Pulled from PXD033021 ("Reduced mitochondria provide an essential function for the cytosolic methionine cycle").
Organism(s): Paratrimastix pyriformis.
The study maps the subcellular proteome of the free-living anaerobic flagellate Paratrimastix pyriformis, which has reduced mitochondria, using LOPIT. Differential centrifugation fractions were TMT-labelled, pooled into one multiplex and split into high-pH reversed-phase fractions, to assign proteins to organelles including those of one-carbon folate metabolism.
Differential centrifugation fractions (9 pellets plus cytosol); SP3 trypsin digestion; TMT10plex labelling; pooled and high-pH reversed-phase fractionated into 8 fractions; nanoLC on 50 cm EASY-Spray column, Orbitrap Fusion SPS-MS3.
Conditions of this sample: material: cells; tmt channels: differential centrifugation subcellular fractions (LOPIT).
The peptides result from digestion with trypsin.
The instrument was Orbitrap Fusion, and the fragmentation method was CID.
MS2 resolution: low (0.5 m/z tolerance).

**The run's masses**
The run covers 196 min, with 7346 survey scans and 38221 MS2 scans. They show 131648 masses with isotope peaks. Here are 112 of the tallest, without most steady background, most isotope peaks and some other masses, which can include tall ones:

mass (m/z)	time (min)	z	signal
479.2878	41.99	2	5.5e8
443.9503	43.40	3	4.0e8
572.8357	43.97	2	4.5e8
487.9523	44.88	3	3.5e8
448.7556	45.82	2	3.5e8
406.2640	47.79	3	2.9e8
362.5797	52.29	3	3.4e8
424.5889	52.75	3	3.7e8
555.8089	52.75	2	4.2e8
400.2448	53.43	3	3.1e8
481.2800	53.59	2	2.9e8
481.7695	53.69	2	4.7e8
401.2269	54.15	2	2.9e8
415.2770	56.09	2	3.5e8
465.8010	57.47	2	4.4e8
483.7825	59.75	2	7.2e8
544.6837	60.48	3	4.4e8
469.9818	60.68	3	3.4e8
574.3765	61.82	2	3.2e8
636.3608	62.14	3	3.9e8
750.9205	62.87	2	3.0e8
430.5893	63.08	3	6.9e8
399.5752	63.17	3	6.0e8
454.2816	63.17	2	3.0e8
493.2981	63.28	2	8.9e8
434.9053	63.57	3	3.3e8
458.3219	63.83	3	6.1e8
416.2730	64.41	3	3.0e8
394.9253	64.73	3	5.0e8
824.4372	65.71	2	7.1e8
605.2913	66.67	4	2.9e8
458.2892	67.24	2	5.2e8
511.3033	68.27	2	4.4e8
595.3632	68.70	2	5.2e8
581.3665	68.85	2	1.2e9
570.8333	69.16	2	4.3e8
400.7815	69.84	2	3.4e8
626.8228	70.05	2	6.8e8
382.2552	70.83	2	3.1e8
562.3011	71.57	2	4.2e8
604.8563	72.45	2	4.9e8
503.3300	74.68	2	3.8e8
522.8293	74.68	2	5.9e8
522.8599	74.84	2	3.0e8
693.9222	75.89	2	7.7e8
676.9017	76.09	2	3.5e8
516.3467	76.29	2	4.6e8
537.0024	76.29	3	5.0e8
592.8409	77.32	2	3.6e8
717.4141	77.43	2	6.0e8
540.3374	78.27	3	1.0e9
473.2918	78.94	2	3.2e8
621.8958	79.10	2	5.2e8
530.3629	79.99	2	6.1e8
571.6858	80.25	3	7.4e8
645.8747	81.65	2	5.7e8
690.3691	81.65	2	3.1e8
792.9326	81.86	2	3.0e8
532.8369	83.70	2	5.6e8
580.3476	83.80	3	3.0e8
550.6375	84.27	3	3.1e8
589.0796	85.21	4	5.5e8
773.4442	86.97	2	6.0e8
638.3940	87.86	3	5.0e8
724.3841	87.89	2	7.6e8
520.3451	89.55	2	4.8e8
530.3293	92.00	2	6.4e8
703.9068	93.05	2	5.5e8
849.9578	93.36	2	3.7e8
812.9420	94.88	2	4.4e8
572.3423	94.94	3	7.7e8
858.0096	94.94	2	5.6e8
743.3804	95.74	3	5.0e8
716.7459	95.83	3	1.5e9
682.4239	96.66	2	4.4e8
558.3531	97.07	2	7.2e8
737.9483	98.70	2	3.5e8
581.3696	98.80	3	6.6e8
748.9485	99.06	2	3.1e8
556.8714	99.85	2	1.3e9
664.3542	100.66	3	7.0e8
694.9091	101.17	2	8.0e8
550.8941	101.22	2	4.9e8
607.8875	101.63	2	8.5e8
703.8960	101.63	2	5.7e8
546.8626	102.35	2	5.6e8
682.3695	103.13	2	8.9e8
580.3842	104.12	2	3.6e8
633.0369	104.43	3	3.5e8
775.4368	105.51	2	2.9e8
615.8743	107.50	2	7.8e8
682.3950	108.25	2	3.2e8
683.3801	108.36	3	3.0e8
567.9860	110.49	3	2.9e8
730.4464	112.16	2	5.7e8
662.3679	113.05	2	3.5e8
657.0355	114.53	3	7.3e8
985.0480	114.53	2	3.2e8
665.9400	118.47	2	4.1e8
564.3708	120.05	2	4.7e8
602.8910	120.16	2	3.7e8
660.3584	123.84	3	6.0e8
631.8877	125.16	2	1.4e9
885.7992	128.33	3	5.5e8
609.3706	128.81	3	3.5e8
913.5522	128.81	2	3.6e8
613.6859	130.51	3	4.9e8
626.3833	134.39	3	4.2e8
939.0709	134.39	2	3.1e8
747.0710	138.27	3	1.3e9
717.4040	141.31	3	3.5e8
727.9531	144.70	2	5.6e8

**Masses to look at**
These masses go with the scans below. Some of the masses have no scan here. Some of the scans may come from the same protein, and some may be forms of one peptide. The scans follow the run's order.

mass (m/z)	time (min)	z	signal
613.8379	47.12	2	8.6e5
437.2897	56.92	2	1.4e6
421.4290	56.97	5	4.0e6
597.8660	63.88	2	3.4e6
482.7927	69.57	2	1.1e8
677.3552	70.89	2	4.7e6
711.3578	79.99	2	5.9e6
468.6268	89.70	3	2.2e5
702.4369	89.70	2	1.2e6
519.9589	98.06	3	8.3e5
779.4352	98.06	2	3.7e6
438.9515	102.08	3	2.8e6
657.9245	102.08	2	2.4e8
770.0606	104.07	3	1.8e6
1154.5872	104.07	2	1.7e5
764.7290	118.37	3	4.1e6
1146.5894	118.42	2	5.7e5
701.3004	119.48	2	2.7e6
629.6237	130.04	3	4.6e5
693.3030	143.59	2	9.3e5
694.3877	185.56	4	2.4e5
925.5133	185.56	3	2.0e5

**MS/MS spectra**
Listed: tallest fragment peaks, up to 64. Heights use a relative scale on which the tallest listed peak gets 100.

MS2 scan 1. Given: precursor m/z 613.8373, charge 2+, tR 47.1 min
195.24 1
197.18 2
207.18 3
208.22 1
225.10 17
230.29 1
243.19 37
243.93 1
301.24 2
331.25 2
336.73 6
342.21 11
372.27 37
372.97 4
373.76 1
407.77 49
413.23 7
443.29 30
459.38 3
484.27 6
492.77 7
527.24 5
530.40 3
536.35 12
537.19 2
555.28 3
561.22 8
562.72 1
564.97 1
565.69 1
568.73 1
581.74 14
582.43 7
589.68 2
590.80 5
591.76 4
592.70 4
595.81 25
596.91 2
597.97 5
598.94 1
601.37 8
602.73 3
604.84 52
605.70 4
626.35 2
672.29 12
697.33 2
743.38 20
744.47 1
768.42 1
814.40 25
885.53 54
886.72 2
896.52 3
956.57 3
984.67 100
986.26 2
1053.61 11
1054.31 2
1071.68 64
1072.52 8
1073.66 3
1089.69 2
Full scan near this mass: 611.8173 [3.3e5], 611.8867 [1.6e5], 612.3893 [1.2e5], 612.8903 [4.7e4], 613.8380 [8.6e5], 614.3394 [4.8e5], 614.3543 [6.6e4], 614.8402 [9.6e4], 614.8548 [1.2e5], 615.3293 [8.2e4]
Candidates, best first:
1) [TMT6plex]-TQAAAAAAVSH	confident, 99%
Protein: Acetyl-CoA synthetase (PAPYR_6378, A0ABQ8UIG0)
Peak assignments: 243.19 is y2; 342.21 is y3; 413.23 is y4; 484.27 is y5; 555.28 is y6; 626.35 is y7; 896.52 is y10; 331.25 is b1; 459.38 is b2; 530.40 is b3; 601.37 is b4; 672.29 is b5; 743.38 is b6; 814.40 is b7; 885.53 is b8; 984.67 is b9; 1071.68 is b10; 225.10 is y2-H2O; 1053.61 is b10-H2O; 956.57 is a9; 604.84 is prec-H2O++; 744.47 is b6 iso1; 886.72 is b8 iso1; 1072.52 is b10 iso1

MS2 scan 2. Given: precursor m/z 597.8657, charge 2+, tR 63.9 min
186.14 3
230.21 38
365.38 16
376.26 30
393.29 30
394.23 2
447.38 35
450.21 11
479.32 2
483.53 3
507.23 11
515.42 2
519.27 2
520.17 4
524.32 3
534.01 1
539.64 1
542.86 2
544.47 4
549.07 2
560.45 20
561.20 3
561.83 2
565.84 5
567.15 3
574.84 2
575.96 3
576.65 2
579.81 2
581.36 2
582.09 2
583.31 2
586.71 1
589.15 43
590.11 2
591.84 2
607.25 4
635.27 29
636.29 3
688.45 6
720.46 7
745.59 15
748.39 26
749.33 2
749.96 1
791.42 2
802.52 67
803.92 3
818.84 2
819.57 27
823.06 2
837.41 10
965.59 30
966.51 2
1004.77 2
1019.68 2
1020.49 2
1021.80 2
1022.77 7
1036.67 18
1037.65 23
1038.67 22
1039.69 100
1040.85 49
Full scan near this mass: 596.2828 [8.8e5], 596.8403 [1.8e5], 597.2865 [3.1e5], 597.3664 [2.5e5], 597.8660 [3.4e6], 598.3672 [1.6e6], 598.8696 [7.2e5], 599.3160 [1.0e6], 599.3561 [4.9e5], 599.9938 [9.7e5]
Candidates, best first:
1) [TMT6plex]-YGGQLAK[TMT6plex]	confident, 99%
Protein: Acetyl-CoA synthetase (PAPYR_6378, A0ABQ8UIG0)
Peak assignments: 376.26 is y1; 447.38 is y2; 560.45 is y3; 688.45 is y4; 745.59 is y5; 802.52 is y6; 393.29 is b1; 450.21 is b2; 507.23 is b3; 635.27 is b4; 748.39 is b5; 819.57 is b6; 365.38 is a1; 720.46 is a5; 791.42 is a6; 589.15 is prec-H2O++; 394.23 is b1 iso1; 636.29 is b4 iso1; 749.33 is b5 iso1

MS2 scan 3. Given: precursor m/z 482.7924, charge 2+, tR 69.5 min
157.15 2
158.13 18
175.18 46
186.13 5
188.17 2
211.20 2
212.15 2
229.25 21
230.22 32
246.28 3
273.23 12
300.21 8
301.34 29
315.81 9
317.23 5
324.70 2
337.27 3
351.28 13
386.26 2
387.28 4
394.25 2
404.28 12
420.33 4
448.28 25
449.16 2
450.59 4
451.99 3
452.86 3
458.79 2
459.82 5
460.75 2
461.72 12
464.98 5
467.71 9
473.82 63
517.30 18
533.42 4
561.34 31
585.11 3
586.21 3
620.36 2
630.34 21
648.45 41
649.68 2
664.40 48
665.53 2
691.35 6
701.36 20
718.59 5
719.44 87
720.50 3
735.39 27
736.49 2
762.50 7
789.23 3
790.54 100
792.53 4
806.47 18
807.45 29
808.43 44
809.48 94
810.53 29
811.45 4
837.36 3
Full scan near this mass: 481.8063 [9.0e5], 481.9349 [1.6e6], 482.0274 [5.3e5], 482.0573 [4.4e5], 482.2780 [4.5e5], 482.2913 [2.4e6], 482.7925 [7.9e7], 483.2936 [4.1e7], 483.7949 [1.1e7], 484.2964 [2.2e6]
Candidates, best first:
1) [TMT6plex]-AFLSAAR	confident, 99%
Protein: Acetyl-CoA synthetase (PAPYR_6378, A0ABQ8UIG0)
Peak assignments: 175.18 is y1; 246.28 is y2; 317.23 is y3; 404.28 is y4; 517.30 is y5; 664.40 is y6; 301.34 is b1; 448.28 is b2; 561.34 is b3; 648.45 is b4; 719.44 is b5; 790.54 is b6; 157.15 is y1-H2O; 158.13 is y1-NH3; 229.25 is y2-NH3; 300.21 is y3-NH3; 386.26 is y4-H2O; 387.28 is y4-NH3; 630.34 is b4-H2O; 701.36 is b5-H2O; 273.23 is a1; 420.33 is a2; 533.42 is a3; 762.50 is a6; 473.82 is prec-H2O++; 449.16 is b2 iso1; 665.53 is y6 iso1; 720.50 is b5 iso1

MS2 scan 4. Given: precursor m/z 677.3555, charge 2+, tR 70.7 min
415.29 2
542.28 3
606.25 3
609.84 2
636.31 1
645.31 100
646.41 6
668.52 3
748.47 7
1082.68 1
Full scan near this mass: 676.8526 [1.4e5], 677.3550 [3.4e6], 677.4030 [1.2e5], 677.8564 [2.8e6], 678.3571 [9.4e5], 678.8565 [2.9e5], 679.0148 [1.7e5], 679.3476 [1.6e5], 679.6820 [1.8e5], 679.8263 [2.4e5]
Candidates, best first:
1) [TMT6plex]-M[Oxidation]NDLYTVPR	likely, 75%
2) none of these	unlikely, 25%
Protein: Acetyl-CoA synthetase (PAPYR_6378, A0ABQ8UIG0), if the peptide is right
Peak assignments: 748.47 is y6; 606.25 is b3; 1082.68 is b7; 668.52 is prec-H2O++

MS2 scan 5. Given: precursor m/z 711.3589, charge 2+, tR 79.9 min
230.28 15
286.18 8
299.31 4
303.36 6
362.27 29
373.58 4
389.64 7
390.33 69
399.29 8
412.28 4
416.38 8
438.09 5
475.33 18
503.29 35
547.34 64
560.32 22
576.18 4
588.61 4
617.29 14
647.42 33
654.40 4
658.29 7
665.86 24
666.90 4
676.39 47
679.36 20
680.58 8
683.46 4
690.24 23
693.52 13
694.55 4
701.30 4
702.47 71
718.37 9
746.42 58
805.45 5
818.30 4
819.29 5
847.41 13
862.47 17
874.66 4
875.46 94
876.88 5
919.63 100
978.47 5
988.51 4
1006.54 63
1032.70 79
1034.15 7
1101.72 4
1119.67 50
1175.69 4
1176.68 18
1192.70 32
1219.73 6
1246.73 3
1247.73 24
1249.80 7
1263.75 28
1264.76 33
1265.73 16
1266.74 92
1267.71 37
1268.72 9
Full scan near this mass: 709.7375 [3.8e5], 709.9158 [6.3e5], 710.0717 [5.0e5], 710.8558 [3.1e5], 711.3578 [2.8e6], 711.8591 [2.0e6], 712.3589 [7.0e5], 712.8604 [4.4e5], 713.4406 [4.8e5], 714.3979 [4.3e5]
Candidates, best first:
1) [TMT6plex]-C[Carbamidomethyl]IGGEEMLGAR	confident, 99%
Protein: Acetyl-CoA synthetase (PAPYR_6378, A0ABQ8UIG0)
Peak assignments: 303.36 is y3; 416.38 is y4; 547.34 is y5; 676.39 is y6; 805.45 is y7; 862.47 is y8; 919.63 is y9; 1032.70 is y10; 390.33 is b1; 503.29 is b2; 560.32 is b3; 617.29 is b4; 746.42 is b5; 875.46 is b6; 1006.54 is b7; 1119.67 is b8; 1176.68 is b9; 1247.73 is b10; 286.18 is y3-NH3; 399.29 is y4-NH3; 988.51 is b7-H2O; 1101.72 is b8-H2O; 362.27 is a1; 475.33 is a2; 978.47 is a7; 1219.73 is a10; 702.47 is prec-H2O++

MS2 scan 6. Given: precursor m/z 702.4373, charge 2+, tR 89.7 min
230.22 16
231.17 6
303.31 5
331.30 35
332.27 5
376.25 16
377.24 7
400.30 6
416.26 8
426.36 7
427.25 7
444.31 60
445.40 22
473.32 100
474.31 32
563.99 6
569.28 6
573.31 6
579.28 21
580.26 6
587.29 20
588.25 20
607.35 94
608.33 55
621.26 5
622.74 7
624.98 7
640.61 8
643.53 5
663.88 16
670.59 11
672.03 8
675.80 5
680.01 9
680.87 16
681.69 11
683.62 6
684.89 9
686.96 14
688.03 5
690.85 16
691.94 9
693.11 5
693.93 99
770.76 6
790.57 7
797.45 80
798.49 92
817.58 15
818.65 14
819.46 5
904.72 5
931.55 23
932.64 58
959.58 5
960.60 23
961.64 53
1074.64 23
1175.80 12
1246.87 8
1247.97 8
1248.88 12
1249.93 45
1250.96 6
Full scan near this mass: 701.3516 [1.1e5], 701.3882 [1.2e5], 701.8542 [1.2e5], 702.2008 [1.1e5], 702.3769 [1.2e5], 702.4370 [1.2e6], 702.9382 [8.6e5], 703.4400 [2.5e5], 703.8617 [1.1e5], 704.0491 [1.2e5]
Candidates, best first:
1) [TMT6plex]-TIYPINPK[TMT6plex]	confident, 99%
Protein: Acetyl-CoA synthetase (PAPYR_6378, A0ABQ8UIG0)
Peak assignments: 376.25 is y1; 473.32 is y2; 587.29 is y3; 797.45 is y5; 960.60 is y6; 331.30 is b1; 444.31 is b2; 607.35 is b3; 817.58 is b5; 931.55 is b6; 569.28 is y3-H2O; 426.36 is b2-H2O; 303.31 is a1; 416.26 is a2; 579.28 is a3; 445.40 is b2 iso1; 474.31 is y2 iso1

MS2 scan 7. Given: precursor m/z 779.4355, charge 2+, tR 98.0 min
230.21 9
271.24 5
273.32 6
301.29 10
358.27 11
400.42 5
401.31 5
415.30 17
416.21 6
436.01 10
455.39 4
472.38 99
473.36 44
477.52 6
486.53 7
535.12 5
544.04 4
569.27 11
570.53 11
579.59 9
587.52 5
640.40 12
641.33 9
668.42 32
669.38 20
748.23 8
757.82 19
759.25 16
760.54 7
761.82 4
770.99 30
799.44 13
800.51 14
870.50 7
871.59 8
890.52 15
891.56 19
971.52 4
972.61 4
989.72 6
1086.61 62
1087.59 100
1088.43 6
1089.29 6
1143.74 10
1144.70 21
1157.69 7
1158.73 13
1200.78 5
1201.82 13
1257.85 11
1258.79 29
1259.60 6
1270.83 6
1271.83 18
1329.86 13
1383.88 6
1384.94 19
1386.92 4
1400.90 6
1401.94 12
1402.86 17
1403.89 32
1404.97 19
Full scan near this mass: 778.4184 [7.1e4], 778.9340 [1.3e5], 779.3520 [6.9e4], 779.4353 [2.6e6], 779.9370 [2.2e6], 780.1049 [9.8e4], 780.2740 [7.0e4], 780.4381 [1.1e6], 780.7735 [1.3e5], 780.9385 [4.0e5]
Candidates, best first:
1) [TMT6plex]-AGGPGVMATDALIR	confident, 99%
Protein: Acetyl-CoA synthetase (PAPYR_6378, A0ABQ8UIG0)
Peak assignments: 401.31 is y3; 472.38 is y4; 587.52 is y5; 890.52 is y8; 989.72 is y9; 1143.74 is y11; 1200.78 is y12; 1257.85 is y13; 301.29 is b1; 358.27 is b2; 415.30 is b3; 569.27 is b5; 668.42 is b6; 799.44 is b7; 870.50 is b8; 1086.61 is b10; 1157.69 is b11; 1270.83 is b12; 1383.88 is b13; 271.24 is y2-NH3; 455.39 is y4-NH3; 972.61 is y9-NH3; 273.32 is a1; 640.40 is a6; 416.21 is b3 iso1

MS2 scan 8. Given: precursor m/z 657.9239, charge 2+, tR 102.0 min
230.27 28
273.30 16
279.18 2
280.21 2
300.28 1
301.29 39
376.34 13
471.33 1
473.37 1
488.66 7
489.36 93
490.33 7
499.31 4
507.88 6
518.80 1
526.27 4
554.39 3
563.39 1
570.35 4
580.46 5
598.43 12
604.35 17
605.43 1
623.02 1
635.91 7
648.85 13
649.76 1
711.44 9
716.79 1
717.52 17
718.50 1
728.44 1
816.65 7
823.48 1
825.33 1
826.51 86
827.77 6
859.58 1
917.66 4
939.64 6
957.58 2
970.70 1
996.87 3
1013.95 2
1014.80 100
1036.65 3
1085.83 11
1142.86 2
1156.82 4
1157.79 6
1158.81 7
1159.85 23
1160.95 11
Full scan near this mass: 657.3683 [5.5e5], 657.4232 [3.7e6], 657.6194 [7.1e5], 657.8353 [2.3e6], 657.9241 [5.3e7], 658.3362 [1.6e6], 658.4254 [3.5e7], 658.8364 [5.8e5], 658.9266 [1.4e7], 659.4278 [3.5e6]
Candidates, best first:
1) [TMT6plex]-APTVLDLK[TMT6plex]	confident, 99%
Protein: Acetyl-CoA synthetase (PAPYR_6378, A0ABQ8UIG0)
Peak assignments: 376.34 is y1; 489.36 is y2; 604.35 is y3; 717.52 is y4; 816.65 is y5; 917.66 is y6; 1014.80 is y7; 507.88 is y7++; 301.29 is b1; 499.31 is b3; 598.43 is b4; 711.44 is b5; 826.51 is b6; 939.64 is b7; 580.46 is b4-H2O; 273.30 is a1; 570.35 is a4; 648.85 is prec-H2O++; 490.33 is y2 iso1; 605.43 is y3 iso1; 718.50 is y4 iso1

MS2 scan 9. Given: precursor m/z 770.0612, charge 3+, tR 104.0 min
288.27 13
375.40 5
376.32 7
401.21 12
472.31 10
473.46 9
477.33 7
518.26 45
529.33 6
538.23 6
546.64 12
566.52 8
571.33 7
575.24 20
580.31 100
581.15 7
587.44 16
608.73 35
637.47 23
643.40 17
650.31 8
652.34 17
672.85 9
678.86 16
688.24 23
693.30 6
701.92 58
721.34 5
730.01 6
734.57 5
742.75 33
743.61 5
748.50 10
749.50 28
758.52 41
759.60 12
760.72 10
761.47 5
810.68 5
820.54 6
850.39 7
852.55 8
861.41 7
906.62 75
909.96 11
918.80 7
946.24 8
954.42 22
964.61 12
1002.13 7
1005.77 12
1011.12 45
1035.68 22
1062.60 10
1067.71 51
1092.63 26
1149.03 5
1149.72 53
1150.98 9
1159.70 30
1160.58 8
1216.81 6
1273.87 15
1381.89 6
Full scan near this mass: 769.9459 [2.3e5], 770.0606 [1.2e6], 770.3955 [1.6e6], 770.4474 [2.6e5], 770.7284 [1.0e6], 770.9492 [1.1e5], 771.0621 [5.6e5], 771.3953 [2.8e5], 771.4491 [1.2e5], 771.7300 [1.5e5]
Candidates, best first:
1) [TMT6plex]-M[Oxidation]C[Carbamidomethyl]IVTNAGGPGVM[Oxidation]ATDALIR	confident, 99%
Protein: Acetyl-CoA synthetase (PAPYR_6378, A0ABQ8UIG0)
Peak assignments: 288.27 is y2; 472.31 is y4; 587.44 is y5; 906.62 is y8; 1005.77 is y9; 1062.60 is y10; 1159.70 is y11; 580.31 is y11++; 1216.81 is y12; 608.73 is y12++; 1273.87 is y13; 637.47 is y13++; 672.85 is y14++; 730.01 is y15++; 650.31 is b3; 749.50 is b4; 850.39 is b5; 964.61 is b6; 1035.68 is b7; 1092.63 is b8; 1149.72 is b9; 652.34 is b11++; 701.92 is b12++; 954.42 is b17++; 1011.12 is b18++; 1067.71 is b19++; 643.40 is b11-H2O++; 852.55 is b15-H2O++; 909.96 is b16-H2O++; 1002.13 is b18-H2O++; 1160.58 is y11 iso1

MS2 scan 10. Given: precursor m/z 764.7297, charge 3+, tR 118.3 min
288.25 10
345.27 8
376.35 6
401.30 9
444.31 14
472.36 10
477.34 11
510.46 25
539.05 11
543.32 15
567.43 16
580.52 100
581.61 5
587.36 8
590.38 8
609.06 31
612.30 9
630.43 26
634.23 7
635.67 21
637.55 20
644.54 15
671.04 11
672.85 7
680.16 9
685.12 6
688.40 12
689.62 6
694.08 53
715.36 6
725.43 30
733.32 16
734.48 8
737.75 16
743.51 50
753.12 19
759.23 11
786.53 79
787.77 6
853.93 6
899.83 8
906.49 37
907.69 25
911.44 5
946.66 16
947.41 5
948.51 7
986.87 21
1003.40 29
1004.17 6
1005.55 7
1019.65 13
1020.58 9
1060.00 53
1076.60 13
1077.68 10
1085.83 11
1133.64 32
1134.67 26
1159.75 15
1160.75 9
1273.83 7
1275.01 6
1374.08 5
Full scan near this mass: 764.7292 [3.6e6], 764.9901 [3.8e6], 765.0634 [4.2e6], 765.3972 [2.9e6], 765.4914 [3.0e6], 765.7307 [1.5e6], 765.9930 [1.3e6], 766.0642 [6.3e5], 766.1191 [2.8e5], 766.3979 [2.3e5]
Relative to scan 9, the neutral mass is about 15.99 Da lighter. Recurring here: scan 9's y8, y9, y11, y11++, y12++, y13, y13++ and y14++. Shifted by that mass: that scan's b3 to 634.23, b4 to 733.32, b6 to 948.51, b7 to 1019.65, b8 to 1076.60.
Candidates, best first:
1) [TMT6plex]-MC[Carbamidomethyl]IVTNAGGPGVM[Oxidation]ATDALIR	confident, 99%
Protein: Acetyl-CoA synthetase (PAPYR_6378, A0ABQ8UIG0)
Peak assignments: 288.25 is y2; 401.30 is y3; 472.36 is y4; 587.36 is y5; 688.40 is y6; 906.49 is y8; 1005.55 is y9; 1159.75 is y11; 580.52 is y11++; 609.06 is y12++; 1273.83 is y13; 637.55 is y13++; 672.85 is y14++; 634.23 is b3; 733.32 is b4; 948.51 is b6; 1019.65 is b7; 510.46 is b7++; 1076.60 is b8; 539.05 is b8++; 1133.64 is b9; 644.54 is b11++; 694.08 is b12++; 946.66 is b17++; 1003.40 is b18++; 1060.00 is b19++; 715.36 is b4-H2O; 685.12 is b12-H2O++; 734.48 is b4 iso1; 1020.58 is b7 iso1; 1077.68 is b8 iso1; 1134.67 is b9 iso1; 1160.75 is y11 iso1; 1275.01 is y13 iso1

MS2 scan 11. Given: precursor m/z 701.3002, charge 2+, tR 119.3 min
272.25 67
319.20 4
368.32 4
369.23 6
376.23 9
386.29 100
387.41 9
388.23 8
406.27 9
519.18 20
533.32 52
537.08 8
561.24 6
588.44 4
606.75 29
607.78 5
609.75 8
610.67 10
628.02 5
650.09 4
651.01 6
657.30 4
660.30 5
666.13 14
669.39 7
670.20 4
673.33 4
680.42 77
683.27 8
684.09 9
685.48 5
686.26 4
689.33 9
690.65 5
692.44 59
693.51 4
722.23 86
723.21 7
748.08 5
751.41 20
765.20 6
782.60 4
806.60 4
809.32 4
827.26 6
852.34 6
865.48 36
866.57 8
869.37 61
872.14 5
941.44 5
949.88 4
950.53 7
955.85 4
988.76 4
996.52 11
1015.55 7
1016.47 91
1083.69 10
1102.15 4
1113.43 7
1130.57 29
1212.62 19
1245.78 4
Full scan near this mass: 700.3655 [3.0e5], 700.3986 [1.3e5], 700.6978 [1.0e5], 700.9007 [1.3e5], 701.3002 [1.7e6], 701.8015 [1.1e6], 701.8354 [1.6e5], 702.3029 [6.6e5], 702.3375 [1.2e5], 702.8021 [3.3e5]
Candidates, best first:
1) [Acetyl]-M[Oxidation]ESMNAFFNPR	confident, 99%
Protein: Acetyl-CoA synthetase (PAPYR_6378, A0ABQ8UIG0)
Peak assignments: 272.25 is y2; 386.29 is y3; 533.32 is y4; 680.42 is y5; 751.41 is y6; 376.23 is y6++; 865.48 is y7; 996.52 is y8; 1083.69 is y9; 1212.62 is y10; 606.75 is y10++; 319.20 is b2; 406.27 is b3; 537.08 is b4; 722.23 is b6; 869.37 is b7; 1016.47 is b8; 1130.57 is b9; 368.32 is y3-H2O; 369.23 is y3-NH3; 519.18 is b4-H2O; 852.34 is b7-NH3; 1113.43 is b9-NH3; 692.44 is prec-H2O++; 387.41 is y3 iso1; 723.21 is b6 iso1; 866.57 is y7 iso1

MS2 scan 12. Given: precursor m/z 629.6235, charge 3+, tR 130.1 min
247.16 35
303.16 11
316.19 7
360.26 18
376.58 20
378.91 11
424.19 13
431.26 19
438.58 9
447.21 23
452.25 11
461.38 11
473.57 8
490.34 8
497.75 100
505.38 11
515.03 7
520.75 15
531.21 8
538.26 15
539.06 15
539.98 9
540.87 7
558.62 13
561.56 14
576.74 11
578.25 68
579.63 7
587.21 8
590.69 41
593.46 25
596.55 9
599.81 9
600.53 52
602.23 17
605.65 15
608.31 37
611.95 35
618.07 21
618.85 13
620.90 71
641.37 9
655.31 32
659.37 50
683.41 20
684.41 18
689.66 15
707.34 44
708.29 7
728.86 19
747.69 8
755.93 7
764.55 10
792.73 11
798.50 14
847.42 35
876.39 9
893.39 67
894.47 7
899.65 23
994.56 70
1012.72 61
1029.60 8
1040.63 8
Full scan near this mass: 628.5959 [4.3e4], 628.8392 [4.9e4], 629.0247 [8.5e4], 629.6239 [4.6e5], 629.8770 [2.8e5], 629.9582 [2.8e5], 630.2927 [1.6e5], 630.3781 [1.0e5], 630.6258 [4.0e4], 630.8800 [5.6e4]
Candidates, best first:
1) [TMT6plex]-FFC[Carbamidomethyl]YM[Oxidation]WEFQQR	confident, 99%
Protein: Acetyl-CoA synthetase (PAPYR_6378, A0ABQ8UIG0)
Peak assignments: 303.16 is y2; 431.26 is y3; 578.25 is y4; 707.34 is y5; 893.39 is y6; 447.21 is y6++; 520.75 is y7++; 602.23 is y8++; 755.93 is y10++; 847.42 is b4; 994.56 is b5; 497.75 is b5++; 590.69 is b6++; 655.31 is b7++; 728.86 is b8++; 876.39 is y6-NH3; 593.46 is y8-H2O++; 708.29 is y5 iso1; 894.47 is y6 iso1

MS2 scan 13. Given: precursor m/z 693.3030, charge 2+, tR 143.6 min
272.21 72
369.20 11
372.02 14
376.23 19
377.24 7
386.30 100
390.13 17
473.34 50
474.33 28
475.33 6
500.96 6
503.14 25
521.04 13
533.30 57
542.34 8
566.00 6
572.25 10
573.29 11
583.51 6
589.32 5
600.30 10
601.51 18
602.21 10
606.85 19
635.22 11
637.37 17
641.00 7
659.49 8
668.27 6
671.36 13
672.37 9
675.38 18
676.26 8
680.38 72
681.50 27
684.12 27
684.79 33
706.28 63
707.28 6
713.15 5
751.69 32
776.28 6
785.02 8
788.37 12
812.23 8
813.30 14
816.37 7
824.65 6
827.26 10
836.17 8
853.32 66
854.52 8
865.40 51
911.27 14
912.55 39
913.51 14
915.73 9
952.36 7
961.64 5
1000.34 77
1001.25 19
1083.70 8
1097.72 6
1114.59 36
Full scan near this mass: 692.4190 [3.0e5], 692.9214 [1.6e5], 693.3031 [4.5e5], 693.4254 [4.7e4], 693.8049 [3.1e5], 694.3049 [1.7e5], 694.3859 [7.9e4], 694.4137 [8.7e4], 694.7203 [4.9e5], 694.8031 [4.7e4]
Relative to scan 11, the neutral mass is about 15.99 Da lighter. Recurring here: that scan's y2, y3, y4, y5, y6++, y7 and y10++. Shifted by that mass: that scan's b3 to 390.13, b6 to 706.28, b7 to 853.32, b8 to 1000.34, b9 to 1114.59.
Candidates, best first:
1) [Acetyl]-MESMNAFFNPR	confident, 99%
Protein: Acetyl-CoA synthetase (PAPYR_6378, A0ABQ8UIG0)
Peak assignments: 272.21 is y2; 386.30 is y3; 533.30 is y4; 680.38 is y5; 376.23 is y6++; 865.40 is y7; 542.34 is y9++; 606.85 is y10++; 390.13 is b3; 635.22 is b5; 706.28 is b6; 853.32 is b7; 1000.34 is b8; 1114.59 is b9; 369.20 is y3-NH3; 503.14 is b4-H2O; 684.79 is prec-H2O++; 681.50 is y5 iso1; 707.28 is b6 iso1; 1001.25 is b8 iso1

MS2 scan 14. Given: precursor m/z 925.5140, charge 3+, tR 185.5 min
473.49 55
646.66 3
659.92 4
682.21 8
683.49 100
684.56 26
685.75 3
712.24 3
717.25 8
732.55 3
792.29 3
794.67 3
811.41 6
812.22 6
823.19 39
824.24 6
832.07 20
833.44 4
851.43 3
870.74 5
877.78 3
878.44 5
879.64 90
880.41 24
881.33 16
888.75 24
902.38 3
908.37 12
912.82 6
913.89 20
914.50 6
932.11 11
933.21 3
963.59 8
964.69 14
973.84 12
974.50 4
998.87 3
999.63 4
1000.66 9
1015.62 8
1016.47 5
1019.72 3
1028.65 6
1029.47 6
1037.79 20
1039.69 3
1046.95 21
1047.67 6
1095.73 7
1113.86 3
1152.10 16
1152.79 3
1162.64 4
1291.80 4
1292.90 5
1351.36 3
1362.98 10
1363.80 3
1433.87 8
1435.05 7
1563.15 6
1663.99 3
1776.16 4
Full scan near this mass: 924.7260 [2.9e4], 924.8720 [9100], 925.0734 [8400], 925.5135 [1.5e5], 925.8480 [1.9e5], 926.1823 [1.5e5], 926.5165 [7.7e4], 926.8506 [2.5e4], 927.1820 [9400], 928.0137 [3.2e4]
Candidates, best first:
1) [TMT6plex]-VDTIDELFQ[Deamidated]AAQTLSTQPLPK[TMT6plex]	confident, 98%
Protein: Acetyl-CoA synthetase (PAPYR_6378, A0ABQ8UIG0)
Peak assignments: 473.49 is y2; 683.49 is y4; 912.82 is y6; 999.63 is y7; 1015.62 is b7; 1162.64 is b8; 1291.80 is b9; 1362.98 is b10; 682.21 is b10++; 1433.87 is b11; 832.07 is b13++; 1776.16 is b14; 888.75 is b14++; 932.11 is b15++; 1046.95 is b17++; 1152.10 is b19++; 794.67 is y5-NH3; 823.19 is b13-H2O++; 879.64 is b14-H2O++; 973.84 is b16-H2O++; 1037.79 is b17-H2O++; 684.56 is y4 iso1; 1016.47 is b7 iso1; 1363.80 is b10 iso1; 1435.05 is b11 iso1

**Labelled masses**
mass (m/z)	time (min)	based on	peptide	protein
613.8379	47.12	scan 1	[TMT6plex]-TQAAAAAAVSH	Acetyl-CoA synthetase (A0ABQ8UIG0)
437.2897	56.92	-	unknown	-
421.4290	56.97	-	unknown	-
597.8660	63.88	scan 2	[TMT6plex]-YGGQLAK[TMT6plex]	Acetyl-CoA synthetase (A0ABQ8UIG0)
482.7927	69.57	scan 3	[TMT6plex]-AFLSAAR	Acetyl-CoA synthetase (A0ABQ8UIG0)
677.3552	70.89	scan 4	[TMT6plex]-M[Oxidation]NDLYTVPR (uncertain)	Acetyl-CoA synthetase (A0ABQ8UIG0), if the peptide is right
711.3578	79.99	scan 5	[TMT6plex]-C[Carbamidomethyl]IGGEEMLGAR	Acetyl-CoA synthetase (A0ABQ8UIG0)
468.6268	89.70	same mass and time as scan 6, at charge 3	[TMT6plex]-TIYPINPK[TMT6plex]	Acetyl-CoA synthetase (A0ABQ8UIG0)
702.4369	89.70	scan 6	[TMT6plex]-TIYPINPK[TMT6plex]	Acetyl-CoA synthetase (A0ABQ8UIG0)
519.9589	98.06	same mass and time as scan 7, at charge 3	[TMT6plex]-AGGPGVMATDALIR	Acetyl-CoA synthetase (A0ABQ8UIG0)
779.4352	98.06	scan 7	[TMT6plex]-AGGPGVMATDALIR	Acetyl-CoA synthetase (A0ABQ8UIG0)
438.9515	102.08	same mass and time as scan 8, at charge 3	[TMT6plex]-APTVLDLK[TMT6plex]	Acetyl-CoA synthetase (A0ABQ8UIG0)
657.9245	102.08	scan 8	[TMT6plex]-APTVLDLK[TMT6plex]	Acetyl-CoA synthetase (A0ABQ8UIG0)
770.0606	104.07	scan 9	[TMT6plex]-M[Oxidation]C[Carbamidomethyl]IVTNAGGPGVM[Oxidation]ATDALIR	Acetyl-CoA synthetase (A0ABQ8UIG0)
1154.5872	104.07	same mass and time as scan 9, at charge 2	[TMT6plex]-M[Oxidation]C[Carbamidomethyl]IVTNAGGPGVM[Oxidation]ATDALIR	Acetyl-CoA synthetase (A0ABQ8UIG0)
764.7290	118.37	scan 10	[TMT6plex]-MC[Carbamidomethyl]IVTNAGGPGVM[Oxidation]ATDALIR	Acetyl-CoA synthetase (A0ABQ8UIG0)
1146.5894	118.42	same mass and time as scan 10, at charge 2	[TMT6plex]-MC[Carbamidomethyl]IVTNAGGPGVM[Oxidation]ATDALIR	Acetyl-CoA synthetase (A0ABQ8UIG0)
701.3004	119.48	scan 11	[Acetyl]-M[Oxidation]ESMNAFFNPR	Acetyl-CoA synthetase (A0ABQ8UIG0)
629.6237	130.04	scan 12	[TMT6plex]-FFC[Carbamidomethyl]YM[Oxidation]WEFQQR	Acetyl-CoA synthetase (A0ABQ8UIG0)
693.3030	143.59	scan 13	[Acetyl]-MESMNAFFNPR	Acetyl-CoA synthetase (A0ABQ8UIG0)
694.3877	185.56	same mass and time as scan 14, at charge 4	[TMT6plex]-VDTIDELFQ[Deamidated]AAQTLSTQPLPK[TMT6plex]	Acetyl-CoA synthetase (A0ABQ8UIG0)
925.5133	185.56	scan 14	[TMT6plex]-VDTIDELFQ[Deamidated]AAQTLSTQPLPK[TMT6plex]	Acetyl-CoA synthetase (A0ABQ8UIG0)

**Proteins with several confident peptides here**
- Scans 1, 2, 3, 5, 6, 7, 8, 9, 10, 11, 12, 13 and 14: 11 peptides of Acetyl-CoA synthetase (PAPYR_6378, A0ABQ8UIG0). These scans cover residues 1-11, 42-57, 225-231, 247-257, 280-300, 304-330, 414-424 and 444-454 of its 901 residues. Scan 4 may belong here too.